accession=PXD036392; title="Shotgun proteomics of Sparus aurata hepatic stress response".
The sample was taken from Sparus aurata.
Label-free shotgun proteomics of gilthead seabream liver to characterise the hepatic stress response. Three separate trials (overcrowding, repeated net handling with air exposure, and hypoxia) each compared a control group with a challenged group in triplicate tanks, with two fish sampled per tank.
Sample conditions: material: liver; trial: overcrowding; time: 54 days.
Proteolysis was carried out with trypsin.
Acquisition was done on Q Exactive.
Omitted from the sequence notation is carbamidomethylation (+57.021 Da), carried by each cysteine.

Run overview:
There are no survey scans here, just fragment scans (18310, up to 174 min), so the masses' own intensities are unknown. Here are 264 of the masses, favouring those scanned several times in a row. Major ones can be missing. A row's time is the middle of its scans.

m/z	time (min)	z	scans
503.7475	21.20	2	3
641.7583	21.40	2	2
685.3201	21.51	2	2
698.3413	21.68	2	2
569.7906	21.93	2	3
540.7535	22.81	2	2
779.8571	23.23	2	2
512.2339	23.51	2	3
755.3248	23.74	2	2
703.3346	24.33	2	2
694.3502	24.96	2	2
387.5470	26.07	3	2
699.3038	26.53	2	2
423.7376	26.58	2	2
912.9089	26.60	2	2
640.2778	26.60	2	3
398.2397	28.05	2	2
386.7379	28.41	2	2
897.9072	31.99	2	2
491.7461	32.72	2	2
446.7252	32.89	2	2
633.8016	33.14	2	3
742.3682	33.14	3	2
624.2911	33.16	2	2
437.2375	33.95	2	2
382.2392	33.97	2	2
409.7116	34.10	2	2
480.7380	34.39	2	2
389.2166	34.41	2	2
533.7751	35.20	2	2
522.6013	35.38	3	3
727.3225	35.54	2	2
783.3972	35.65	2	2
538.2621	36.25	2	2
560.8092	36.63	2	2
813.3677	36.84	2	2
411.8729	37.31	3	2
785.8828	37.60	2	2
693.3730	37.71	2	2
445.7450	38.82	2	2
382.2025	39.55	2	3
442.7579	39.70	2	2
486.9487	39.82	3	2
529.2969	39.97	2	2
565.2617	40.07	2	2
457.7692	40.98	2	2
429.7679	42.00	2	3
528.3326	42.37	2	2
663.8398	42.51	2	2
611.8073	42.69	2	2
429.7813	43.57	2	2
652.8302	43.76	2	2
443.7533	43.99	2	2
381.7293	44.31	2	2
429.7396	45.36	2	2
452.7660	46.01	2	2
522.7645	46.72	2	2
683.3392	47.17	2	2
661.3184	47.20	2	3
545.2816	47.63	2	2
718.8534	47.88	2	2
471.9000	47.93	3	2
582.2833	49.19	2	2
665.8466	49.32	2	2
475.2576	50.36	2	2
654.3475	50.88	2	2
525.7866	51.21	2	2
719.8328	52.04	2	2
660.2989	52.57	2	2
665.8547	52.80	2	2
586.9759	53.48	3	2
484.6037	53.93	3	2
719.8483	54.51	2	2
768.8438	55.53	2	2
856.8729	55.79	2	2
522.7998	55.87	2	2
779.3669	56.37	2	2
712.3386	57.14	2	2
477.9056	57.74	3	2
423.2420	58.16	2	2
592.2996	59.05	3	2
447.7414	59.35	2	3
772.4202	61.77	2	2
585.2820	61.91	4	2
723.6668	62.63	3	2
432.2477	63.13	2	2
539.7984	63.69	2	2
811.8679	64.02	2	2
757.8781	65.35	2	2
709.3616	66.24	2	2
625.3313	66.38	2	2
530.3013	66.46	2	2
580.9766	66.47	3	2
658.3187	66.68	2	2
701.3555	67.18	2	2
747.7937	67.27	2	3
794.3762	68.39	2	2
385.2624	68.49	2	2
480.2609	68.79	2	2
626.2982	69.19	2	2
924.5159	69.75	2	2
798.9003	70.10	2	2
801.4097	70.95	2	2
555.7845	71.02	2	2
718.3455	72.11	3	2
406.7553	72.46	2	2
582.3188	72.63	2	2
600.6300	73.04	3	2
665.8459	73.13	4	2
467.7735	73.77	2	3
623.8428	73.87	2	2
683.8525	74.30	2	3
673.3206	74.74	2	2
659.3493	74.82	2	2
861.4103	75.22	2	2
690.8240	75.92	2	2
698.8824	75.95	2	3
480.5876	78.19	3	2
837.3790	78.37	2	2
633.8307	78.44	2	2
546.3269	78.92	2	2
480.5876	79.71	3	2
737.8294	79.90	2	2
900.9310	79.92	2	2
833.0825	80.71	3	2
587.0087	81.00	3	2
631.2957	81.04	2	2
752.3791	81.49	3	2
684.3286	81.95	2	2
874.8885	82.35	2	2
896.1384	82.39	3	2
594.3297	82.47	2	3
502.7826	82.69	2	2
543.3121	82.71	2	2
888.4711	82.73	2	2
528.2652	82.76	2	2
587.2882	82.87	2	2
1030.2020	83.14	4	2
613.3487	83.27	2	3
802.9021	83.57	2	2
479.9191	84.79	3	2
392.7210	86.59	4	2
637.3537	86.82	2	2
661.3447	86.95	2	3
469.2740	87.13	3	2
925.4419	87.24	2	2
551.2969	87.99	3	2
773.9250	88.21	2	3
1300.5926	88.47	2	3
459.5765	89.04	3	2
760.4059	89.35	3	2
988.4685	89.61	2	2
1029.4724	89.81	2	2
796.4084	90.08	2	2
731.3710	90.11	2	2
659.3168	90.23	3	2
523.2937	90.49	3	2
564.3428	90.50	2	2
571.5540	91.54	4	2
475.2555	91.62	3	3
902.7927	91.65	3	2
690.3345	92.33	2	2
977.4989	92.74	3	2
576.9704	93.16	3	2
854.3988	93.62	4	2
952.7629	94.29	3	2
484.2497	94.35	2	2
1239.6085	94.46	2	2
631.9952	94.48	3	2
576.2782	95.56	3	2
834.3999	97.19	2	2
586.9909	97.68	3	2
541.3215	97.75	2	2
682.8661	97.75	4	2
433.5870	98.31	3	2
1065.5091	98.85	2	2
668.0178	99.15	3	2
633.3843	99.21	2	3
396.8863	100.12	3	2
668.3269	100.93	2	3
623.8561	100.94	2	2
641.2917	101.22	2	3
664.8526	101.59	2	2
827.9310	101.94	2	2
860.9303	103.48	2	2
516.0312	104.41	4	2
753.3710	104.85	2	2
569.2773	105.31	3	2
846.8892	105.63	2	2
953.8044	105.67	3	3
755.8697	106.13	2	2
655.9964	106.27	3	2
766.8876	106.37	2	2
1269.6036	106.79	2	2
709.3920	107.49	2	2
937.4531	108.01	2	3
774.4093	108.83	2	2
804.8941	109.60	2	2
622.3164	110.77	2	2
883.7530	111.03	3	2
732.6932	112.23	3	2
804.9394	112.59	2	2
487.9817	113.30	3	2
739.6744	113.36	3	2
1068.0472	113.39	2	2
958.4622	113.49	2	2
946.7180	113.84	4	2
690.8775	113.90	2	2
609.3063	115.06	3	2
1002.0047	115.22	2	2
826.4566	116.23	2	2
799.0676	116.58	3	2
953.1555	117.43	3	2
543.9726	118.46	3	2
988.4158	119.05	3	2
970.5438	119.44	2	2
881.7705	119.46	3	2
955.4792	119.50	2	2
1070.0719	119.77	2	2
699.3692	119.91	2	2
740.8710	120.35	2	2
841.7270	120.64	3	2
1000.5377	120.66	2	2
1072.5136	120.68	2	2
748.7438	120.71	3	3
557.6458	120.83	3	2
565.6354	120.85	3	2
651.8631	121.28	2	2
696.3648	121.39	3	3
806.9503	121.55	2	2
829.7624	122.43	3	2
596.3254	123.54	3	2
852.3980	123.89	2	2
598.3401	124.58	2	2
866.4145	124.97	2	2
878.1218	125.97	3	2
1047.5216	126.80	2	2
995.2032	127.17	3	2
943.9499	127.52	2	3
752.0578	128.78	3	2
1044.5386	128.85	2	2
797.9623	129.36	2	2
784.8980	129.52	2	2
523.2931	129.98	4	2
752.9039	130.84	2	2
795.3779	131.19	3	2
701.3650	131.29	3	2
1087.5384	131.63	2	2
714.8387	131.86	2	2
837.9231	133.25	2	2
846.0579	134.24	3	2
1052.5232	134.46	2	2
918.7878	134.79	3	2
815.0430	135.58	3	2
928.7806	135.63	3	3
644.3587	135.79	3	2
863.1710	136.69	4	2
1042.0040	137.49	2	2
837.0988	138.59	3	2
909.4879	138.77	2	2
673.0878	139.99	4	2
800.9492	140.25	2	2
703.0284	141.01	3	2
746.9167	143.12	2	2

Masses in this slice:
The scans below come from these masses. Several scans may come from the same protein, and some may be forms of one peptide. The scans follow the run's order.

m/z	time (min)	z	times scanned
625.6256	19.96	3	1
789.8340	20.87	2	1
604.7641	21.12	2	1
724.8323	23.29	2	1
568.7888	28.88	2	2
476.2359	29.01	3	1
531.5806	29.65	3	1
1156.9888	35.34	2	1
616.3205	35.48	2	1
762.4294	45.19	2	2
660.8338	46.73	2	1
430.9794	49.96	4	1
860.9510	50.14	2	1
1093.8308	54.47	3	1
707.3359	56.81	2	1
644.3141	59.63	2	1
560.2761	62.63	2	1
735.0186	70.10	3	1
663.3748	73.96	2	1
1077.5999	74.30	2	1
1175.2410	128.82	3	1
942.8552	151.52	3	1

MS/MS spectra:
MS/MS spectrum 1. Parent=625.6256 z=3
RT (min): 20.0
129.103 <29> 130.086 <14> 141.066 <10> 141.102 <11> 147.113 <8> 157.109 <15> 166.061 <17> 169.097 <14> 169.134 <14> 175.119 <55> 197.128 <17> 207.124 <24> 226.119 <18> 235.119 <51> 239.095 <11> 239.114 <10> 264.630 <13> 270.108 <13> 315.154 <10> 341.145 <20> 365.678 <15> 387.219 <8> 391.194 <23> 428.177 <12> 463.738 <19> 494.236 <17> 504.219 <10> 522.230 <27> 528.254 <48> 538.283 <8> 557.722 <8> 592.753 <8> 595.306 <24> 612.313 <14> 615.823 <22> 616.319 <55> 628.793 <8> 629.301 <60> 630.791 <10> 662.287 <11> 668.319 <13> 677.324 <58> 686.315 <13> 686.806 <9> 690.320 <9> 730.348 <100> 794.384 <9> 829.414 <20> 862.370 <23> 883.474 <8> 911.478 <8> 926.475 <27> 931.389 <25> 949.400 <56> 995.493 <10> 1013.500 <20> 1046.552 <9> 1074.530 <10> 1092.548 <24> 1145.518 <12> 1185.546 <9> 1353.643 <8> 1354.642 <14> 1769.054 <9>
Best hit: ASEPHPAGDSPVTTHTDR
Match confidence: very high
Competing matches: nothing close
From: Protein phosphatase 6, regulatory subunit 2a (PPP6R2, A0A671Y9Z8)
Annotation:
129.103 <29>[?] 130.086 <14>[?] 141.066 <10>[b2-H2O] 141.102 <11>[internal-PA-CO] 147.113 <8>[?] 157.109 <15>[y1-H2O] 166.061 <17>[?] 169.097 <14>[internal-PA] 169.134 <14>[internal-PV-CO] 175.119 <55>[y1] 197.128 <17>[internal-PV] 207.124 <24>[internal-PH-CO] 226.119 <18>[internal-PAG] 235.119 <51>[internal-PH] 239.095 <11>[?] 239.114 <10>[internal-TH] 264.630 <13>[y4++] 270.108 <13>[b3-H2O] 315.154 <10>[y5++] 341.145 <20>[internal-PAGD] 365.678 <15>[y6++] 387.219 <8>[?] 391.194 <23>[y3] 428.177 <12>[internal-PAGDS] 463.738 <19>[y8++] 494.236 <17>[a5] 504.219 <10>[b5-H2O] 522.230 <27>[b5] 528.254 <48>[y4] 538.283 <8>[?] 557.722 <8>[?] 592.753 <8>[?] 595.306 <24>[?] 612.313 <14>[?] 615.823 <22>[?] 616.319 <55>[?] 628.793 <8>[y12++] 629.301 <60>[y5] 630.791 <10>[?] 662.287 <11>[?] 668.319 <13>[y13-H2O++] 677.324 <58>[y13++] 686.315 <13>[?] 686.806 <9>[?] 690.320 <9>[b7] 730.348 <100>[y6] 794.384 <9>[y15++] 829.414 <20>[y7] 862.370 <23>[b9] 883.474 <8>[?] 911.478 <8>[?] 926.475 <27>[y8] 931.389 <25>[b10-H2O] 949.400 <56>[b10] 995.493 <10>[y9-H2O] 1013.500 <20>[y9] 1046.552 <9>[?] 1074.530 <10>[?] 1092.548 <24>[?] 1145.518 <12>[b12] 1185.546 <9>[y11] 1353.643 <8>[y13] 1354.642 <14>[?] 1769.054 <9>[?]

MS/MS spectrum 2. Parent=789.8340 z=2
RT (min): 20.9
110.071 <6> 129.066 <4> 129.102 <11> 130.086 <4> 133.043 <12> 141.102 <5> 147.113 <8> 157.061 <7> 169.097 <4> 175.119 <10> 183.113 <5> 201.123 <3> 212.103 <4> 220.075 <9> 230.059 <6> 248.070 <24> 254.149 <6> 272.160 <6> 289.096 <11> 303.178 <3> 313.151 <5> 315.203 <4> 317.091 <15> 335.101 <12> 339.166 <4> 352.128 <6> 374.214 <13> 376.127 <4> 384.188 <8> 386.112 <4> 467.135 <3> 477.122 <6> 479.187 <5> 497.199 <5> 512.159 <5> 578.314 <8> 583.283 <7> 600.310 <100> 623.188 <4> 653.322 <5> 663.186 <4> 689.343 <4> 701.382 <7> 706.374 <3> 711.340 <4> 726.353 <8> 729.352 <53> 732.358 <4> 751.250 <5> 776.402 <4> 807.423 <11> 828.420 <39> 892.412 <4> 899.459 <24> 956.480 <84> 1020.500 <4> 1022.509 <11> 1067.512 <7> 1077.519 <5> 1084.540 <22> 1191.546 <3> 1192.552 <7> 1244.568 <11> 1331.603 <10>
Best hit: CSSCQGAVEPEAQR
Match confidence: very high
Competing matches: nothing close
From: Testin (TES, A0A671V1X9)
Annotation:
110.071 <6>[?] 129.066 <4>[internal-GA] 129.102 <11>[?] 130.086 <4>[?] 133.043 <12>[a1] 141.102 <5>[?] 147.113 <8>[?] 157.061 <7>[?] 169.097 <4>[?] 175.119 <10>[y1] 183.113 <5>[?] 201.123 <3>[?] 212.103 <4>[?] 220.075 <9>[a2] 230.059 <6>[b2-H2O] 248.070 <24>[b2] 254.149 <6>[?] 272.160 <6>[?] 289.096 <11>[internal-CQ] 303.178 <3>[y2] 313.151 <5>[?] 315.203 <4>[?] 317.091 <15>[b3-H2O] 335.101 <12>[b3] 339.166 <4>[?] 352.128 <6>[?] 374.214 <13>[y3] 376.127 <4>[internal-SCQ] 384.188 <8>[?] 386.112 <4>[?] 467.135 <3>[?] 477.122 <6>[b4-H2O] 479.187 <5>[?] 497.199 <5>[?] 512.159 <5>[?] 578.314 <8>[?] 583.283 <7>[y5-NH3] 600.310 <100>[y5] 623.188 <4>[b5] 653.322 <5>[?] 663.186 <4>[b6-NH3] 689.343 <4>[?] 701.382 <7>[?] 706.374 <3>[?] 711.340 <4>[y6-H2O] 726.353 <8>[?] 729.352 <53>[y6] 732.358 <4>[?] 751.250 <5>[b7] 776.402 <4>[?] 807.423 <11>[?] 828.420 <39>[y7] 892.412 <4>[?] 899.459 <24>[y8] 956.480 <84>[y9] 1020.500 <4>[?] 1022.509 <11>[?] 1067.512 <7>[y10-NH3] 1077.519 <5>[?] 1084.540 <22>[y10] 1191.546 <3>[?] 1192.552 <7>[?] 1244.568 <11>[y11] 1331.603 <10>[y12]

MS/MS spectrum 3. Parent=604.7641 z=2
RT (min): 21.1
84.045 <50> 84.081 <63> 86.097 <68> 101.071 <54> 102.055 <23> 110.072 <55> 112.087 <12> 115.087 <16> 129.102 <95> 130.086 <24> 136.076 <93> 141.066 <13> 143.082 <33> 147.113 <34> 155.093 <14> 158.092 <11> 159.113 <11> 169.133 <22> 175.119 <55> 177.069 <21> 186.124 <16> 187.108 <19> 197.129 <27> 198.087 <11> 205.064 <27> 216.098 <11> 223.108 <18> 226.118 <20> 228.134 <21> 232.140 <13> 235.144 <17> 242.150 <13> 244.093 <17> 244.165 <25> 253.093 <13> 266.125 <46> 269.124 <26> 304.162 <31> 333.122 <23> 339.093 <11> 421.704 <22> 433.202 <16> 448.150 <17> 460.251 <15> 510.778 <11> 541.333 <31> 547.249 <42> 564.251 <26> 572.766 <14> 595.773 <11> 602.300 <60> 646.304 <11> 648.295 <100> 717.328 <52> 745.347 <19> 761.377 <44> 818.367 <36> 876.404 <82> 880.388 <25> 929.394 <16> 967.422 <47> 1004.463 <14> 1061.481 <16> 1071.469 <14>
Best hit: M(+15.99)GQDLTNEER
Match confidence: very high
Competing matches: nothing close
From: a variant or close relative of Tyrosine 3-monooxygenase/tryptophan 5-monooxygenase activation protein beta (YWHAB, A0A671UQC4)
Annotation:
84.045 <50>[imm E-H2O] 84.081 <63>[?] 86.097 <68>[imm L/I] 101.071 <54>[imm Q] 102.055 <23>[imm E] 110.072 <55>[?] 112.087 <12>[imm R-NH3] 115.087 <16>[?] 129.102 <95>[?] 130.086 <24>[?] 136.076 <93>[?] 141.066 <13>[b2-CH4SO] 143.082 <33>[?] 147.113 <34>[?] 155.093 <14>[?] 158.092 <11>[y1-NH3] 159.113 <11>[?] 169.133 <22>[?] 175.119 <55>[y1] 177.069 <21>[a2] 186.124 <16>[?] 187.108 <19>[?] 197.129 <27>[?] 198.087 <11>[?] 205.064 <27>[b2] 216.098 <11>[?] 223.108 <18>[?] 226.118 <20>[?] 228.134 <21>[?] 232.140 <13>[?] 235.144 <17>[?] 242.150 <13>[?] 244.093 <17>[?] 244.165 <25>[?] 253.093 <13>[?] 266.125 <46>[?] 269.124 <26>[b3-CH4SO] 304.162 <31>[y2] 333.122 <23>[b3] 339.093 <11>[?] 421.704 <22>[?] 433.202 <16>[y3] 448.150 <17>[b4] 460.251 <15>[?] 510.778 <11>[?] 541.333 <31>[?] 547.249 <42>[y4] 564.251 <26>[?] 572.766 <14>[prec-CH4SO++] 595.773 <11>[?] 602.300 <60>[?] 646.304 <11>[?] 648.295 <100>[y5] 717.328 <52>[?] 745.347 <19>[?] 761.377 <44>[y6] 818.367 <36>[?] 876.404 <82>[y7] 880.388 <25>[?] 929.394 <16>[?] 967.422 <47>[?] 1004.463 <14>[y8] 1061.481 <16>[y9] 1071.469 <14>[?]

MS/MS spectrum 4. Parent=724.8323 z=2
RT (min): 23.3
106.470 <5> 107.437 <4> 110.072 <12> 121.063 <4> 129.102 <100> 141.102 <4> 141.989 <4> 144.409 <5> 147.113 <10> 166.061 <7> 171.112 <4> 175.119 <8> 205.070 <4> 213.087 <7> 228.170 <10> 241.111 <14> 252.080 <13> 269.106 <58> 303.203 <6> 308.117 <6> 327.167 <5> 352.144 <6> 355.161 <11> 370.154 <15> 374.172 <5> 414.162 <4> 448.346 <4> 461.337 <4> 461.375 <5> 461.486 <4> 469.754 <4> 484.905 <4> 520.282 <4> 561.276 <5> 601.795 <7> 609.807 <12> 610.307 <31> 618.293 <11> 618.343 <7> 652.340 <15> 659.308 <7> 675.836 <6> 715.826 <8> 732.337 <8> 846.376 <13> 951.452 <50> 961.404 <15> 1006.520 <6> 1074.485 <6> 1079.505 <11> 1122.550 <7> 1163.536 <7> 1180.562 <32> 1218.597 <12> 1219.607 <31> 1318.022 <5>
Best hit: MHTQPSDTFQTR
Match confidence: very high
Competing matches: nothing close
From: GTP:AMP phosphotransferase AK3, mitochondrial (AK4, A0A671VDT3)
Annotation:
106.470 <5>[?] 107.437 <4>[?] 110.072 <12>[imm H] 121.063 <4>[?] 129.102 <100>[?] 141.102 <4>[?] 141.989 <4>[?] 144.409 <5>[?] 147.113 <10>[?] 166.061 <7>[?] 171.112 <4>[?] 175.119 <8>[y1] 205.070 <4>[?] 213.087 <7>[?] 228.170 <10>[?] 241.111 <14>[a2] 252.080 <13>[?] 269.106 <58>[b2] 303.203 <6>[?] 308.117 <6>[?] 327.167 <5>[internal-TQP] 352.144 <6>[b3-H2O] 355.161 <11>[?] 370.154 <15>[b3] 374.172 <5>[?] 414.162 <4>[?] 448.346 <4>[?] 461.337 <4>[?] 461.375 <5>[?] 461.486 <4>[?] 469.754 <4>[?] 484.905 <4>[?] 520.282 <4>[?] 561.276 <5>[?] 601.795 <7>[?] 609.807 <12>[?] 610.307 <31>[?] 618.293 <11>[?] 618.343 <7>[?] 652.340 <15>[y5] 659.308 <7>[y11++] 675.836 <6>[?] 715.826 <8>[prec-H2O++] 732.337 <8>[?] 846.376 <13>[?] 951.452 <50>[y8] 961.404 <15>[?] 1006.520 <6>[?] 1074.485 <6>[?] 1079.505 <11>[y9] 1122.550 <7>[?] 1163.536 <7>[y10-NH3] 1180.562 <32>[y10] 1218.597 <12>[?] 1219.607 <31>[?] 1318.022 <5>[?]

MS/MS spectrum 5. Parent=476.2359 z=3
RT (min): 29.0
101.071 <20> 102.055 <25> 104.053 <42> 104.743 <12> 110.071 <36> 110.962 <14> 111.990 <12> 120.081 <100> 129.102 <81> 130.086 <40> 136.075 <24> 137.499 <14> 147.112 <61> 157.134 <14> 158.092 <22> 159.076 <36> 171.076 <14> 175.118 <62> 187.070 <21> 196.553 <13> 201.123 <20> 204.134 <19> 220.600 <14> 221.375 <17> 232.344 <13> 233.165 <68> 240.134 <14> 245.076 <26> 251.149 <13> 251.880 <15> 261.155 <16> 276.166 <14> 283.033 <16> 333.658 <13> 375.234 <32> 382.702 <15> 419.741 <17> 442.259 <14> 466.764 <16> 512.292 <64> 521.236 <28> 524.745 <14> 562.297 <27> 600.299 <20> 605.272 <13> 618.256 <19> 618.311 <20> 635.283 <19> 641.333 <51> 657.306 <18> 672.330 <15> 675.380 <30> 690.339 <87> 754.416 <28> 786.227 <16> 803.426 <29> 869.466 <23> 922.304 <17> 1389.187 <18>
Best hit: IDESNNLEHVTR
Match confidence: very high
Competing matches: nothing close
From: Pleckstrin homology domain containing, family O member 2 (plekho2, A0A671UB53)
Annotation:
101.071 <20>[?] 102.055 <25>[imm E] 104.053 <42>[?] 104.743 <12>[?] 110.071 <36>[imm H] 110.962 <14>[?] 111.990 <12>[?] 120.081 <100>[?] 129.102 <81>[?] 130.086 <40>[?] 136.075 <24>[?] 137.499 <14>[?] 147.112 <61>[?] 157.134 <14>[?] 158.092 <22>[y1-NH3] 159.076 <36>[?] 171.076 <14>[?] 175.118 <62>[y1] 187.070 <21>[?] 196.553 <13>[?] 201.123 <20>[a2] 204.134 <19>[?] 220.600 <14>[?] 221.375 <17>[?] 232.344 <13>[?] 233.165 <68>[?] 240.134 <14>[?] 245.076 <26>[?] 251.149 <13>[?] 251.880 <15>[?] 261.155 <16>[?] 276.166 <14>[y2] 283.033 <16>[?] 333.658 <13>[?] 375.234 <32>[y3] 382.702 <15>[?] 419.741 <17>[?] 442.259 <14>[?] 466.764 <16>[?] 512.292 <64>[y4] 521.236 <28>[?] 524.745 <14>[?] 562.297 <27>[?] 600.299 <20>[?] 605.272 <13>[?] 618.256 <19>[?] 618.311 <20>[?] 635.283 <19>[?] 641.333 <51>[y5] 657.306 <18>[y11++] 672.330 <15>[?] 675.380 <30>[?] 690.339 <87>[?] 754.416 <28>[y6] 786.227 <16>[?] 803.426 <29>[?] 869.466 <23>[?] 922.304 <17>[?] 1389.187 <18>[?]

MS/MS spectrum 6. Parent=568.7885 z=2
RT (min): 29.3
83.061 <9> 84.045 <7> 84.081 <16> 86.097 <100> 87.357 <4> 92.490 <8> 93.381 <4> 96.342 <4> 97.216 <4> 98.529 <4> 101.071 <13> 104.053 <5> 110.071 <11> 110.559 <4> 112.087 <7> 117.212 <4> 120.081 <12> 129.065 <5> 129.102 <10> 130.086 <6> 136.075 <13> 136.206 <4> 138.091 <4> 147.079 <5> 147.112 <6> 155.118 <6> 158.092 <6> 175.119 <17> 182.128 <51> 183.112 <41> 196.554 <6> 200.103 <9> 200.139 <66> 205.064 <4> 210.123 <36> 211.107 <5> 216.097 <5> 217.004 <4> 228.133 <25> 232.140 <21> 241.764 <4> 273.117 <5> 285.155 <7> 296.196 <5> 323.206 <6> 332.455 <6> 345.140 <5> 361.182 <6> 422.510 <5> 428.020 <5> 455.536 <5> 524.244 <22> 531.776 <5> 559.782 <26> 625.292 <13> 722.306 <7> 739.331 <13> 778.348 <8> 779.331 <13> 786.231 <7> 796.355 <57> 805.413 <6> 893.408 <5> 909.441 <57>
Best hit: QVIGNTYEGR
Match confidence: very high
Competing matches: nothing close
From: Carboxypeptidase B (CPB1, A0A671XNG6)
Annotation:
83.061 <9>[?] 84.045 <7>[imm E-H2O] 84.081 <16>[?] 86.097 <100>[imm L/I] 87.357 <4>[?] 92.490 <8>[?] 93.381 <4>[?] 96.342 <4>[?] 97.216 <4>[?] 98.529 <4>[?] 101.071 <13>[a1] 104.053 <5>[?] 110.071 <11>[?] 110.559 <4>[?] 112.087 <7>[imm R-NH3] 117.212 <4>[?] 120.081 <12>[?] 129.065 <5>[?] 129.102 <10>[?] 130.086 <6>[?] 136.075 <13>[imm Y] 136.206 <4>[?] 138.091 <4>[?] 147.079 <5>[?] 147.112 <6>[?] 155.118 <6>[?] 158.092 <6>[y1-NH3] 175.119 <17>[y1] 182.128 <51>[?] 183.112 <41>[?] 196.554 <6>[?] 200.103 <9>[?] 200.139 <66>[a2] 205.064 <4>[?] 210.123 <36>[b2-H2O] 211.107 <5>[b2-NH3] 216.097 <5>[internal-NT] 217.004 <4>[?] 228.133 <25>[b2] 232.140 <21>[y2] 241.764 <4>[?] 273.117 <5>[internal-GNT] 285.155 <7>[internal-IGN] 296.196 <5>[?] 323.206 <6>[b3-H2O] 332.455 <6>[?] 345.140 <5>[?] 361.182 <6>[y3] 422.510 <5>[?] 428.020 <5>[?] 455.536 <5>[?] 524.244 <22>[y4] 531.776 <5>[?] 559.782 <26>[prec-H2O++] 625.292 <13>[y5] 722.306 <7>[y6-NH3] 739.331 <13>[y6] 778.348 <8>[y7-H2O] 779.331 <13>[y7-NH3] 786.231 <7>[?] 796.355 <57>[y7] 805.413 <6>[?] 893.408 <5>[?] 909.441 <57>[y8]

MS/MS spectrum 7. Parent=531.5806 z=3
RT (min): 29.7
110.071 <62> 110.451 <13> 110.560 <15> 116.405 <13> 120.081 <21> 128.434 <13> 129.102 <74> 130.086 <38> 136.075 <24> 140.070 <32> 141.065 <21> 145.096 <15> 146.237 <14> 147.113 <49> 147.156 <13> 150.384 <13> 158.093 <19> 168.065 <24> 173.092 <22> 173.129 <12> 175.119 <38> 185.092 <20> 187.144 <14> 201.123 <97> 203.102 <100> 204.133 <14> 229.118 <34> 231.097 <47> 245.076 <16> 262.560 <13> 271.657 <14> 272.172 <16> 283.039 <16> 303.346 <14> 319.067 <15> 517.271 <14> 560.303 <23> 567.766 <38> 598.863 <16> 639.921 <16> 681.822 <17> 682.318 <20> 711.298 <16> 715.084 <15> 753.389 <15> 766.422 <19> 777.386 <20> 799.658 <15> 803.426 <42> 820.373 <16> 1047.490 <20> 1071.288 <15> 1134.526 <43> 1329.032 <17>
Best hit: TEDLSDEDKLDNAK
Match confidence: high
Competing matches: nothing close
From: Plastin-3 (LOC115568982, A0A671WPF7)
Annotation:
110.071 <62>[?] 110.451 <13>[?] 110.560 <15>[?] 116.405 <13>[?] 120.081 <21>[?] 128.434 <13>[?] 129.102 <74>[y1-H2O] 130.086 <38>[y1-NH3] 136.075 <24>[?] 140.070 <32>[?] 141.065 <21>[?] 145.096 <15>[?] 146.237 <14>[?] 147.113 <49>[y1] 147.156 <13>[?] 150.384 <13>[?] 158.093 <19>[?] 168.065 <24>[?] 173.092 <22>[?] 173.129 <12>[?] 175.119 <38>[?] 185.092 <20>[?] 187.144 <14>[?] 201.123 <97>[y2-NH3] 203.102 <100>[a2] 204.133 <14>[?] 229.118 <34>[?] 231.097 <47>[b2] 245.076 <16>[?] 262.560 <13>[?] 271.657 <14>[?] 272.172 <16>[?] 283.039 <16>[?] 303.346 <14>[?] 319.067 <15>[?] 517.271 <14>[?] 560.303 <23>[y5] 567.766 <38>[y10++] 598.863 <16>[?] 639.921 <16>[?] 681.822 <17>[y12++] 682.318 <20>[y12++ isotope] 711.298 <16>[?] 715.084 <15>[?] 753.389 <15>[?] 766.422 <19>[?] 777.386 <20>[?] 799.658 <15>[?] 803.426 <42>[y7] 820.373 <16>[?] 1047.490 <20>[y9] 1071.288 <15>[?] 1134.526 <43>[y10] 1329.032 <17>[?]

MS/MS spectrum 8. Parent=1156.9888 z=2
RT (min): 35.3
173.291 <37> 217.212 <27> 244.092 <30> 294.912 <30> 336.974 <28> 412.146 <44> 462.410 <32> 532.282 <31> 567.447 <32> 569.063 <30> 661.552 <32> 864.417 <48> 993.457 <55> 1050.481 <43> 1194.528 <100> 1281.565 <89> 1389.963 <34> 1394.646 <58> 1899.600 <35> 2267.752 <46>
Best hit: EGGGESGETDLSGSGESSASAAASGR
Match confidence: high
Competing matches: nothing close
From: Family with sequence similarity 114 member A1 (FAM114A1, A0A671TJG7)
Annotation:
173.291 <37>[?] 217.212 <27>[?] 244.092 <30>[b3] 294.912 <30>[?] 336.974 <28>[?] 412.146 <44>[b5-H2O] 462.410 <32>[?] 532.282 <31>[y6] 567.447 <32>[?] 569.063 <30>[?] 661.552 <32>[?] 864.417 <48>[y10] 993.457 <55>[y11] 1050.481 <43>[y12] 1194.528 <100>[y14] 1281.565 <89>[y15] 1389.963 <34>[?] 1394.646 <58>[y16] 1899.600 <35>[?] 2267.752 <46>[?]

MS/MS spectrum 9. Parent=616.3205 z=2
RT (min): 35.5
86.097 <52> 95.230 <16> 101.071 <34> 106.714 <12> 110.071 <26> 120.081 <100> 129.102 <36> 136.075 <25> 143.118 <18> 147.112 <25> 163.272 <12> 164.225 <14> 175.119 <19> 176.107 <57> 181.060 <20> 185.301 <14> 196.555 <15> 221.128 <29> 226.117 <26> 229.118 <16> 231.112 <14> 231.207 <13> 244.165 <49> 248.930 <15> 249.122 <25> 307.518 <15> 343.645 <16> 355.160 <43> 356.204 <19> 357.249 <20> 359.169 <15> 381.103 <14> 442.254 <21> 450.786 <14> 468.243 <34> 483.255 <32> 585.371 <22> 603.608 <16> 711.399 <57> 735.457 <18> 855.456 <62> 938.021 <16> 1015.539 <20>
Best hit: FTQGSPQELPK
Match confidence: very high
Competing matches: nothing close
From: Potassium channel tetramerisation domain containing 12.2 (A0A671TKR9)
Annotation:
86.097 <52>[imm L/I] 95.230 <16>[?] 101.071 <34>[imm Q] 106.714 <12>[?] 110.071 <26>[?] 120.081 <100>[imm F] 129.102 <36>[y1-H2O] 136.075 <25>[?] 143.118 <18>[?] 147.112 <25>[y1] 163.272 <12>[?] 164.225 <14>[?] 175.119 <19>[?] 176.107 <57>[?] 181.060 <20>[?] 185.301 <14>[?] 196.555 <15>[?] 221.128 <29>[a2] 226.117 <26>[internal-PQ] 229.118 <16>[?] 231.112 <14>[b2-H2O] 231.207 <13>[?] 244.165 <49>[y2] 248.930 <15>[?] 249.122 <25>[b2] 307.518 <15>[?] 343.645 <16>[?] 355.160 <43>[internal-PQE] 356.204 <19>[y6++] 357.249 <20>[y3] 359.169 <15>[b3-H2O] 381.103 <14>[?] 442.254 <21>[?] 450.786 <14>[?] 468.243 <34>[internal-PQEL] 483.255 <32>[y9-H2O++] 585.371 <22>[?] 603.608 <16>[?] 711.399 <57>[y6] 735.457 <18>[?] 855.456 <62>[y8] 938.021 <16>[?] 1015.539 <20>[?]

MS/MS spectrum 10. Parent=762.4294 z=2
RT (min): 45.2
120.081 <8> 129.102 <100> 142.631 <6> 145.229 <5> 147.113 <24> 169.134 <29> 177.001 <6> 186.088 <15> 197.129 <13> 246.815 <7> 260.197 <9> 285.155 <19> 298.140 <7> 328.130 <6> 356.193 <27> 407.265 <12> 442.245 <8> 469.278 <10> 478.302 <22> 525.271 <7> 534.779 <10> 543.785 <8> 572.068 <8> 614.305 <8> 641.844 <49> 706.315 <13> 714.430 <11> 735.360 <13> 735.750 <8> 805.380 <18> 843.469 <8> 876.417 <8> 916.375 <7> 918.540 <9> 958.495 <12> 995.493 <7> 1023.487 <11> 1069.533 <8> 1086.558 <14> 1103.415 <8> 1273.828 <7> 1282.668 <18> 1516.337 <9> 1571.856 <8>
Best hit: LKPVQDEHVAFIK
Match confidence: very high
Competing matches: nothing close
From: Carboxypeptidase B (CPB1, A0A671XNG6)
Annotation:
120.081 <8>[imm F] 129.102 <100>[y1-H2O] 142.631 <6>[?] 145.229 <5>[?] 147.113 <24>[y1] 169.134 <29>[?] 177.001 <6>[?] 186.088 <15>[?] 197.129 <13>[?] 246.815 <7>[?] 260.197 <9>[y2] 285.155 <19>[?] 298.140 <7>[?] 328.130 <6>[?] 356.193 <27>[?] 407.265 <12>[y3] 442.245 <8>[?] 469.278 <10>[?] 478.302 <22>[y4] 525.271 <7>[?] 534.779 <10>[y9-H2O++] 543.785 <8>[y9++] 572.068 <8>[?] 614.305 <8>[?] 641.844 <49>[y11++] 706.315 <13>[internal-PVQDEH] 714.430 <11>[y6] 735.360 <13>[?] 735.750 <8>[?] 805.380 <18>[?] 843.469 <8>[y7] 876.417 <8>[?] 916.375 <7>[?] 918.540 <9>[?] 958.495 <12>[y8] 995.493 <7>[?] 1023.487 <11>[?] 1069.533 <8>[y9-NH3] 1086.558 <14>[y9] 1103.415 <8>[?] 1273.828 <7>[?] 1282.668 <18>[y11] 1516.337 <9>[?] 1571.856 <8>[?]

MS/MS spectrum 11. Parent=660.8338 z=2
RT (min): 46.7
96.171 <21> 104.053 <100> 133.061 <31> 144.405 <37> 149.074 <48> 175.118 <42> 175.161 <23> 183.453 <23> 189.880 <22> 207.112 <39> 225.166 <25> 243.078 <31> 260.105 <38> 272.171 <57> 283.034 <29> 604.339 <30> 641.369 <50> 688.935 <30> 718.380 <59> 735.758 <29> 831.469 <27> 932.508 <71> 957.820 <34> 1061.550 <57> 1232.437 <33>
Best hit: MQETLNNITTR
Match confidence: very high
Competing matches: nothing close
From: Spartin (SPART, A0A671VAP1)
Annotation:
96.171 <21>[?] 104.053 <100>[imm M] 133.061 <31>[?] 144.405 <37>[?] 149.074 <48>[?] 175.118 <42>[y1] 175.161 <23>[?] 183.453 <23>[?] 189.880 <22>[?] 207.112 <39>[?] 225.166 <25>[?] 243.078 <31>[b2-NH3] 260.105 <38>[b2] 272.171 <57>[?] 283.034 <29>[?] 604.339 <30>[y5] 641.369 <50>[?] 688.935 <30>[?] 718.380 <59>[y6] 735.758 <29>[?] 831.469 <27>[y7] 932.508 <71>[y8] 957.820 <34>[?] 1061.550 <57>[y9] 1232.437 <33>[?]

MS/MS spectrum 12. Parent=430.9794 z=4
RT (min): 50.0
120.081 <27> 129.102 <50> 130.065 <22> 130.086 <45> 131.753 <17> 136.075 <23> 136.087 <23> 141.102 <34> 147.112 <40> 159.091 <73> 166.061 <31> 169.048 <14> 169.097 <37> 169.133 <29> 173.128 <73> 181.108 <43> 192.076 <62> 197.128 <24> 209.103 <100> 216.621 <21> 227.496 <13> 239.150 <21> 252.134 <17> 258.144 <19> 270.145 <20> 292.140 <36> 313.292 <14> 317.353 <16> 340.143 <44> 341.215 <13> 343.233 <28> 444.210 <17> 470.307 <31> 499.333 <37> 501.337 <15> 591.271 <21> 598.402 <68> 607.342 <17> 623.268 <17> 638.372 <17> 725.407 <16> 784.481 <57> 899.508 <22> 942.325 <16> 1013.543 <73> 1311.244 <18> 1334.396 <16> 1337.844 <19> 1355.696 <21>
Best hit: MAHPATVNDWVRPVK
Match confidence: very high
Competing matches: nothing close
From: trypsin (LOC115566650, A0A671WIX1)
Annotation:
120.081 <27>[?] 129.102 <50>[y1-H2O] 130.065 <22>[?] 130.086 <45>[y1-NH3] 131.753 <17>[?] 136.075 <23>[?] 136.087 <23>[?] 141.102 <34>[?] 147.112 <40>[y1] 159.091 <73>[imm W] 166.061 <31>[?] 169.048 <14>[?] 169.097 <37>[?] 169.133 <29>[?] 173.128 <73>[?] 181.108 <43>[?] 192.076 <62>[?] 197.128 <24>[?] 209.103 <100>[?] 216.621 <21>[?] 227.496 <13>[?] 239.150 <21>[?] 252.134 <17>[internal-PAT-H2O] 258.144 <19>[?] 270.145 <20>[internal-PAT] 292.140 <36>[?] 313.292 <14>[?] 317.353 <16>[?] 340.143 <44>[b3] 341.215 <13>[?] 343.233 <28>[y3] 444.210 <17>[?] 470.307 <31>[?] 499.333 <37>[y4] 501.337 <15>[?] 591.271 <21>[b6-H2O] 598.402 <68>[y5] 607.342 <17>[y10++] 623.268 <17>[?] 638.372 <17>[?] 725.407 <16>[?] 784.481 <57>[y6] 899.508 <22>[y7] 942.325 <16>[?] 1013.543 <73>[y8] 1311.244 <18>[?] 1334.396 <16>[?] 1337.844 <19>[?] 1355.696 <21>[?]

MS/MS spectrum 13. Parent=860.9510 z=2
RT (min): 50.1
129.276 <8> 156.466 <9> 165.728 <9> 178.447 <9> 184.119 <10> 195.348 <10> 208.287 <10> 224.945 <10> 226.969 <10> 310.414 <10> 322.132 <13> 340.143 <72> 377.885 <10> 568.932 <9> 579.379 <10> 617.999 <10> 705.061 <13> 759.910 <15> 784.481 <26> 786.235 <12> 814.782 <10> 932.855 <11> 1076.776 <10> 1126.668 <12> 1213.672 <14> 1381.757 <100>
Best hit: MAHPATVNDWVRPVK
Match confidence: high
Competing matches: nothing close
From: trypsin (LOC115566650, A0A671WIX1)
Annotation:
129.276 <8>[?] 156.466 <9>[?] 165.728 <9>[?] 178.447 <9>[?] 184.119 <10>[?] 195.348 <10>[?] 208.287 <10>[?] 224.945 <10>[?] 226.969 <10>[?] 310.414 <10>[?] 322.132 <13>[b3-H2O] 340.143 <72>[b3] 377.885 <10>[?] 568.932 <9>[?] 579.379 <10>[?] 617.999 <10>[?] 705.061 <13>[?] 759.910 <15>[y13++] 784.481 <26>[y6] 786.235 <12>[?] 814.782 <10>[?] 932.855 <11>[?] 1076.776 <10>[?] 1126.668 <12>[?] 1213.672 <14>[y10] 1381.757 <100>[y12]

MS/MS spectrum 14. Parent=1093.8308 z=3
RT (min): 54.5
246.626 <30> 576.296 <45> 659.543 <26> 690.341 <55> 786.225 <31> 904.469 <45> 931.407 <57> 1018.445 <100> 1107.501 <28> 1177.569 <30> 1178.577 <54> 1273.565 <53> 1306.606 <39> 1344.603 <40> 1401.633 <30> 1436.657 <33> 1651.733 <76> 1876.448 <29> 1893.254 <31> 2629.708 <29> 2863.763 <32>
Best hit: TVRDDQSESPSAAGQVSEEESGETINSDINK
Match confidence: high
Competing matches: nothing close
From: Pleckstrin homology domain containing, family O member 2 (plekho2, A0A671UB53)
Annotation:
246.626 <30>[?] 576.296 <45>[y5] 659.543 <26>[?] 690.341 <55>[y6] 786.225 <31>[?] 904.469 <45>[y8] 931.407 <57>[b8] 1018.445 <100>[b9] 1107.501 <28>[?] 1177.569 <30>[y11] 1178.577 <54>[?] 1273.565 <53>[b12] 1306.606 <39>[y12] 1344.603 <40>[b13] 1401.633 <30>[b14] 1436.657 <33>[?] 1651.733 <76>[y15] 1876.448 <29>[?] 1893.254 <31>[?] 2629.708 <29>[?] 2863.763 <32>[?]

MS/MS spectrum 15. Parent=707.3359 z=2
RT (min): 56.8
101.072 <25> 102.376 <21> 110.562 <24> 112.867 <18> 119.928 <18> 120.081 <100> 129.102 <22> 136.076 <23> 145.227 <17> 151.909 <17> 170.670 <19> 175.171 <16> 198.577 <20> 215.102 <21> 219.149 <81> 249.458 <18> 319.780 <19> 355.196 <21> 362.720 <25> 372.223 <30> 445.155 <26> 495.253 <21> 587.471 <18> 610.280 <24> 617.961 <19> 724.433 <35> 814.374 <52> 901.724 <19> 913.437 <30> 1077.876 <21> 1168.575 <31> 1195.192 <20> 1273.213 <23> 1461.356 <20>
Best hit: VDQSAVGFDYQGK
Match confidence: high
Competing matches: nothing close
From: Cortactin (CTTN, A0A671XRS5)
Annotation:
101.072 <25>[imm Q] 102.376 <21>[?] 110.562 <24>[?] 112.867 <18>[?] 119.928 <18>[?] 120.081 <100>[imm F] 129.102 <22>[y1-H2O] 136.076 <23>[imm Y] 145.227 <17>[?] 151.909 <17>[?] 170.670 <19>[?] 175.171 <16>[?] 198.577 <20>[?] 215.102 <21>[b2] 219.149 <81>[?] 249.458 <18>[?] 319.780 <19>[?] 355.196 <21>[?] 362.720 <25>[?] 372.223 <30>[?] 445.155 <26>[?] 495.253 <21>[y4] 587.471 <18>[?] 610.280 <24>[y5] 617.961 <19>[?] 724.433 <35>[?] 814.374 <52>[y7] 901.724 <19>[?] 913.437 <30>[y8] 1077.876 <21>[?] 1168.575 <31>[?] 1195.192 <20>[?] 1273.213 <23>[?] 1461.356 <20>[?]

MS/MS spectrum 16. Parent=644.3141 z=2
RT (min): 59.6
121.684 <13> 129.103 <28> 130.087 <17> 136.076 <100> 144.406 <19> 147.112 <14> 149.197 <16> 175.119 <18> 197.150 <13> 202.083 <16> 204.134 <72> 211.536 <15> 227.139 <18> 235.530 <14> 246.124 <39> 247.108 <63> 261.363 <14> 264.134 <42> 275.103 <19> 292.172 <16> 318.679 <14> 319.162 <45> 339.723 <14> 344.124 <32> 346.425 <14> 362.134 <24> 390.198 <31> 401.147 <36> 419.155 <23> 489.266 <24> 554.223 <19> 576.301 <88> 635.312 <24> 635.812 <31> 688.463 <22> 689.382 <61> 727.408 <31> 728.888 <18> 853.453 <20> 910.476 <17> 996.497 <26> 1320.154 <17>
Best hit: QYSGYLSVADGK
Match confidence: very high
Competing matches: nothing close
From: Carboxypeptidase (ctsa, A0A671V4V1)
Annotation:
121.684 <13>[?] 129.103 <28>[y1-H2O] 130.087 <17>[y1-NH3] 136.076 <100>[imm Y] 144.406 <19>[?] 147.112 <14>[y1] 149.197 <16>[?] 175.119 <18>[?] 197.150 <13>[?] 202.083 <16>[?] 204.134 <72>[y2] 211.536 <15>[?] 227.139 <18>[?] 235.530 <14>[?] 246.124 <39>[?] 247.108 <63>[?] 261.363 <14>[?] 264.134 <42>[a2] 275.103 <19>[b2-NH3] 292.172 <16>[?] 318.679 <14>[?] 319.162 <45>[y3] 339.723 <14>[?] 344.124 <32>[?] 346.425 <14>[?] 362.134 <24>[b3-NH3] 390.198 <31>[y4] 401.147 <36>[?] 419.155 <23>[b4-NH3] 489.266 <24>[y5] 554.223 <19>[?] 576.301 <88>[y6] 635.312 <24>[prec-H2O++] 635.812 <31>[prec-H2O++ isotope] 688.463 <22>[?] 689.382 <61>[y7] 727.408 <31>[?] 728.888 <18>[?] 853.453 <20>[?] 910.476 <17>[?] 996.497 <26>[y10] 1320.154 <17>[?]

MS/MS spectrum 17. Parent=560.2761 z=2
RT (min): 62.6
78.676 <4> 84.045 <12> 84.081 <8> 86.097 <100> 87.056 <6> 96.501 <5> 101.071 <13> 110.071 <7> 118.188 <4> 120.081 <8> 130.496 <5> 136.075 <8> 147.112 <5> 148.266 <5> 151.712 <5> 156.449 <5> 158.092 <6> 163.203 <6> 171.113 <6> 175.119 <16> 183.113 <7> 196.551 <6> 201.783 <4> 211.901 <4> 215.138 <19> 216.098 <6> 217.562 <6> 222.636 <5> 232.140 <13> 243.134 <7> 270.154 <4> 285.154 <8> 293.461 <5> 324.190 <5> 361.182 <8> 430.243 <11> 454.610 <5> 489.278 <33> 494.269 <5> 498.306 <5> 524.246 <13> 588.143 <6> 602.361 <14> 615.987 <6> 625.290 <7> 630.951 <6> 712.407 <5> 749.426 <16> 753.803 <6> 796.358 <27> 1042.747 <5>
Compared with scan 6, the neutral mass is about 17.02 Da lighter. The peaks in common include that scan's y1, y2, y3, y4, y5 and y7.
Best hit: (-17.03)-QVIGNTYEGR
Match confidence: very high
Competing matches: nothing close
From: Carboxypeptidase B (CPB1, A0A671XNG6)
Annotation:
78.676 <4>[?] 84.045 <12>[a1] 84.081 <8>[?] 86.097 <100>[imm L/I] 87.056 <6>[imm N] 96.501 <5>[?] 101.071 <13>[imm Q] 110.071 <7>[?] 118.188 <4>[?] 120.081 <8>[?] 130.496 <5>[?] 136.075 <8>[imm Y] 147.112 <5>[?] 148.266 <5>[?] 151.712 <5>[?] 156.449 <5>[?] 158.092 <6>[y1-NH3] 163.203 <6>[?] 171.113 <6>[internal-IG] 175.119 <16>[y1] 183.113 <7>[a2] 196.551 <6>[?] 201.783 <4>[?] 211.901 <4>[?] 215.138 <19>[?] 216.098 <6>[internal-NT] 217.562 <6>[?] 222.636 <5>[?] 232.140 <13>[y2] 243.134 <7>[?] 270.154 <4>[?] 285.154 <8>[internal-IGN] 293.461 <5>[?] 324.190 <5>[b3] 361.182 <8>[y3] 430.243 <11>[?] 454.610 <5>[?] 489.278 <33>[?] 494.269 <5>[?] 498.306 <5>[?] 524.246 <13>[y4] 588.143 <6>[?] 602.361 <14>[?] 615.987 <6>[?] 625.290 <7>[y5] 630.951 <6>[?] 712.407 <5>[?] 749.426 <16>[?] 753.803 <6>[?] 796.358 <27>[y7] 1042.747 <5>[?]

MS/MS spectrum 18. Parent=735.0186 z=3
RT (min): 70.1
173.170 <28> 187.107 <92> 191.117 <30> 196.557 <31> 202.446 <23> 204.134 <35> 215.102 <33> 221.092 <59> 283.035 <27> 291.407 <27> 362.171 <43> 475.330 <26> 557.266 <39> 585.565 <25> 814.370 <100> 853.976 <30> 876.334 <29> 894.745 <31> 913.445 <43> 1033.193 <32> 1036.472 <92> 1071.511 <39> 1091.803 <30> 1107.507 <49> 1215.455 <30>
Best hit: YGVQADRVDQSAVGFDYQGK
Match confidence: high
Competing matches: nothing close
From: Cortactin (CTTN, A0A671XRS5)
Annotation:
173.170 <28>[?] 187.107 <92>[y2-NH3] 191.117 <30>[?] 196.557 <31>[?] 202.446 <23>[?] 204.134 <35>[y2] 215.102 <33>[?] 221.092 <59>[b2] 283.035 <27>[?] 291.407 <27>[?] 362.171 <43>[?] 475.330 <26>[?] 557.266 <39>[?] 585.565 <25>[?] 814.370 <100>[y7] 853.976 <30>[?] 876.334 <29>[?] 894.745 <31>[?] 913.445 <43>[y8] 1033.193 <32>[?] 1036.472 <92>[?] 1071.511 <39>[y10] 1091.803 <30>[?] 1107.507 <49>[?] 1215.455 <30>[?]

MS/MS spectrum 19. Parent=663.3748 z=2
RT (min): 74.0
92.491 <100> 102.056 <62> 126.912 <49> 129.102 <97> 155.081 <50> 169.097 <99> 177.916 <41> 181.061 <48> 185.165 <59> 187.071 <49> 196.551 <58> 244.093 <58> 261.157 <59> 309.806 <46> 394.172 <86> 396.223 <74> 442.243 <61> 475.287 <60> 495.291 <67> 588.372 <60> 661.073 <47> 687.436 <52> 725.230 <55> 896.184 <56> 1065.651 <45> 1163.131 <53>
Best hit: unassigned

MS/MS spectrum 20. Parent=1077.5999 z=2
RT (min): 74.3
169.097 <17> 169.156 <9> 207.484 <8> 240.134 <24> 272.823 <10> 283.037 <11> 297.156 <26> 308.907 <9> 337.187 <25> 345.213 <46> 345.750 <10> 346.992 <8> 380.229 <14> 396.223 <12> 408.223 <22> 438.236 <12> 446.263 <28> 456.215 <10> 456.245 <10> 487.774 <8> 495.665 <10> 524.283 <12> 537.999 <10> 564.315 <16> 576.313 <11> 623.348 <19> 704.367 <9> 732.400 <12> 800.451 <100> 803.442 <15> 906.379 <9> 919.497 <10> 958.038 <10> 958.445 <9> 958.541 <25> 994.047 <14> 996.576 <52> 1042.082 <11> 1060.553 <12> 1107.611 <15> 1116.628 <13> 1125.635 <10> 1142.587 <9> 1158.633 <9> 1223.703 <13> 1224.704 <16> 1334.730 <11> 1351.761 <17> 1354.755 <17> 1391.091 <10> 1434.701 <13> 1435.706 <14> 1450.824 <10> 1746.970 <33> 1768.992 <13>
Best hit: APAPAPAQVQVQPVPGSITPTK
Match confidence: very high
Competing matches: nothing close
From: Testin (TES, A0A671V1X9)
Annotation:
169.097 <17>[b2] 169.156 <9>[?] 207.484 <8>[?] 240.134 <24>[b3] 272.823 <10>[?] 283.037 <11>[?] 297.156 <26>[internal-PAQ] 308.907 <9>[?] 337.187 <25>[b4] 345.213 <46>[y3] 345.750 <10>[?] 346.992 <8>[?] 380.229 <14>[a5] 396.223 <12>[internal-PAQV] 408.223 <22>[b5] 438.236 <12>[internal-PVPGS] 446.263 <28>[y4] 456.215 <10>[?] 456.245 <10>[internal-PGSIT] 487.774 <8>[?] 495.665 <10>[?] 524.283 <12>[internal-PAQVQ] 537.999 <10>[?] 564.315 <16>[internal-PAPAQV] 576.313 <11>[b7] 623.348 <19>[internal-PAQVQV] 704.367 <9>[b8] 732.400 <12>[?] 800.451 <100>[y8] 803.442 <15>[b9] 906.379 <9>[?] 919.497 <10>[?] 958.038 <10>[y19++] 958.445 <9>[?] 958.541 <25>[?] 994.047 <14>[?] 996.576 <52>[y10] 1042.082 <11>[y21++] 1060.553 <12>[?] 1107.611 <15>[y11-NH3] 1116.628 <13>[?] 1125.635 <10>[?] 1142.587 <9>[?] 1158.633 <9>[b12] 1223.703 <13>[y12] 1224.704 <16>[y12 isotope] 1334.730 <11>[y13-NH3] 1351.761 <17>[y13] 1354.755 <17>[b14] 1391.091 <10>[?] 1434.701 <13>[?] 1435.706 <14>[?] 1450.824 <10>[y14] 1746.970 <33>[y17] 1768.992 <13>[?]

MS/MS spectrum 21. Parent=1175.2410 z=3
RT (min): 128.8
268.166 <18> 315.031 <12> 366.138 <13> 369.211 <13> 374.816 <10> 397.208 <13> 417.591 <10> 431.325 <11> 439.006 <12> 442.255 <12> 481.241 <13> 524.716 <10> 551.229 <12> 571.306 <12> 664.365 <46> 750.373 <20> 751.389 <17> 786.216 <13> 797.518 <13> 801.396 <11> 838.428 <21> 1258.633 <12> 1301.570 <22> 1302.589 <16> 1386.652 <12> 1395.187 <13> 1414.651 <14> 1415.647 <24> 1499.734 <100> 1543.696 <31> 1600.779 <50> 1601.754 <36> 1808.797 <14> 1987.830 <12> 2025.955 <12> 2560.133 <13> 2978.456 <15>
Best hit: KLEEAEEDDLELEGPLLTPGSGSIYSSPGLYSK
Match confidence: high
Competing matches: nothing close
From: FERM domain containing kindlin 2 (FERMT2, A0A671UYN8)
Annotation:
268.166 <18>[internal-GPL] 315.031 <12>[?] 366.138 <13>[?] 369.211 <13>[internal-LTPG] 374.816 <10>[?] 397.208 <13>[y3] 417.591 <10>[?] 431.325 <11>[?] 439.006 <12>[?] 442.255 <12>[?] 481.241 <13>[?] 524.716 <10>[?] 551.229 <12>[?] 571.306 <12>[b5] 664.365 <46>[y6] 750.373 <20>[y15++] 751.389 <17>[y7] 786.216 <13>[?] 797.518 <13>[?] 801.396 <11>[?] 838.428 <21>[y8] 1258.633 <12>[y12] 1301.570 <22>[b11] 1302.589 <16>[?] 1386.652 <12>[a12] 1395.187 <13>[?] 1414.651 <14>[b12] 1415.647 <24>[?] 1499.734 <100>[y15] 1543.696 <31>[b13] 1600.779 <50>[y16] 1601.754 <36>[?] 1808.797 <14>[?] 1987.830 <12>[?] 2025.955 <12>[?] 2560.133 <13>[?] 2978.456 <15>[?]

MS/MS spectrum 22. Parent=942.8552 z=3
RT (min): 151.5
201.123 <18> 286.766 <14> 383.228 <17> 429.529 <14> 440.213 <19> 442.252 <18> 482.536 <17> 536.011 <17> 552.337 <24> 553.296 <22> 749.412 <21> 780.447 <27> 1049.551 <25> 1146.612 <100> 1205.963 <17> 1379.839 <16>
Best hit: SISTSIPVLELIDALQPNSVNFELVK
Match confidence: low
Competing matches: nothing close
From: Plastin-3 (LOC115568982, A0A671WPF7), if the peptide is right
Annotation:
201.123 <18>[b2] 286.766 <14>[?] 383.228 <17>[?] 429.529 <14>[?] 440.213 <19>[?] 442.252 <18>[?] 482.536 <17>[?] 536.011 <17>[?] 552.337 <24>[internal-PVLEL] 553.296 <22>[?] 749.412 <21>[y6] 780.447 <27>[?] 1049.551 <25>[y9] 1146.612 <100>[y10] 1205.963 <17>[?] 1379.839 <16>[?]

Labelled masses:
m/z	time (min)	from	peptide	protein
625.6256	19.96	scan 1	ASEPHPAGDSPVTTHTDR	PPP6R2
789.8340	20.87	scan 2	CSSCQGAVEPEAQR	TES
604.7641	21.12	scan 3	M(+15.99)GQDLTNEER	a variant or close relative of YWHAB
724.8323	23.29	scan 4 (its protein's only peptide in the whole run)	MHTQPSDTFQTR	AK4 (rests on one peptide)
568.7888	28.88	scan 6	QVIGNTYEGR	CPB1
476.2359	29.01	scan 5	IDESNNLEHVTR	plekho2
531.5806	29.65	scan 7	TEDLSDEDKLDNAK	Plastin-3 (A0A671WPF7)
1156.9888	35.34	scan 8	EGGGESGETDLSGSGESSASAAASGR	FAM114A1
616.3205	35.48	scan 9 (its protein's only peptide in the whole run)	FTQGSPQELPK	Potassium channel tetramerisation domain containing 12.2 (A0A671TKR9) (rests on one peptide)
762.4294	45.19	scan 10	LKPVQDEHVAFIK	CPB1
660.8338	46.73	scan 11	MQETLNNITTR	SPART
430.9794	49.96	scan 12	MAHPATVNDWVRPVK	trypsin (A0A671WIX1)
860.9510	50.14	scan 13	MAHPATVNDWVRPVK	trypsin (A0A671WIX1)
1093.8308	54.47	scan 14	TVRDDQSESPSAAGQVSEEESGETINSDINK	plekho2
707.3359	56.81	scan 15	VDQSAVGFDYQGK	CTTN
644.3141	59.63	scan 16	QYSGYLSVADGK	ctsa
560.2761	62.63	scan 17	(-17.03)-QVIGNTYEGR	CPB1
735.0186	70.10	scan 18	YGVQADRVDQSAVGFDYQGK	CTTN
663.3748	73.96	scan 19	unassigned	-
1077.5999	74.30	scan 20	APAPAPAQVQVQPVPGSITPTK	TES
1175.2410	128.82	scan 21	KLEEAEEDDLELEGPLLTPGSGSIYSSPGLYSK	FERMT2
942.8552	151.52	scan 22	SISTSIPVLELIDALQPNSVNFELVK (uncertain)	Plastin-3 (A0A671WPF7), if the peptide is right

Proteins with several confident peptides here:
- Scans 2 and 20: 2 peptides of Testin (TES, A0A671V1X9). These scans cover residues 137-158 and 626-639 of its 687 residues.
- Scans 5 and 14: 2 peptides of Pleckstrin homology domain containing, family O member 2 (plekho2, A0A671UB53). These scans cover residues 132-143 and 398-428 of its 726 residues.
- Scans 6, 10 and 17: 2 peptides of Carboxypeptidase B (CPB1, A0A671XNG6). These scans cover residues 29-41 and 142-151 of its 417 residues.
- Scans 15 and 18: 2 peptides of Cortactin (CTTN, A0A671XRS5). These scans cover residues 173-192 of its 528 residues.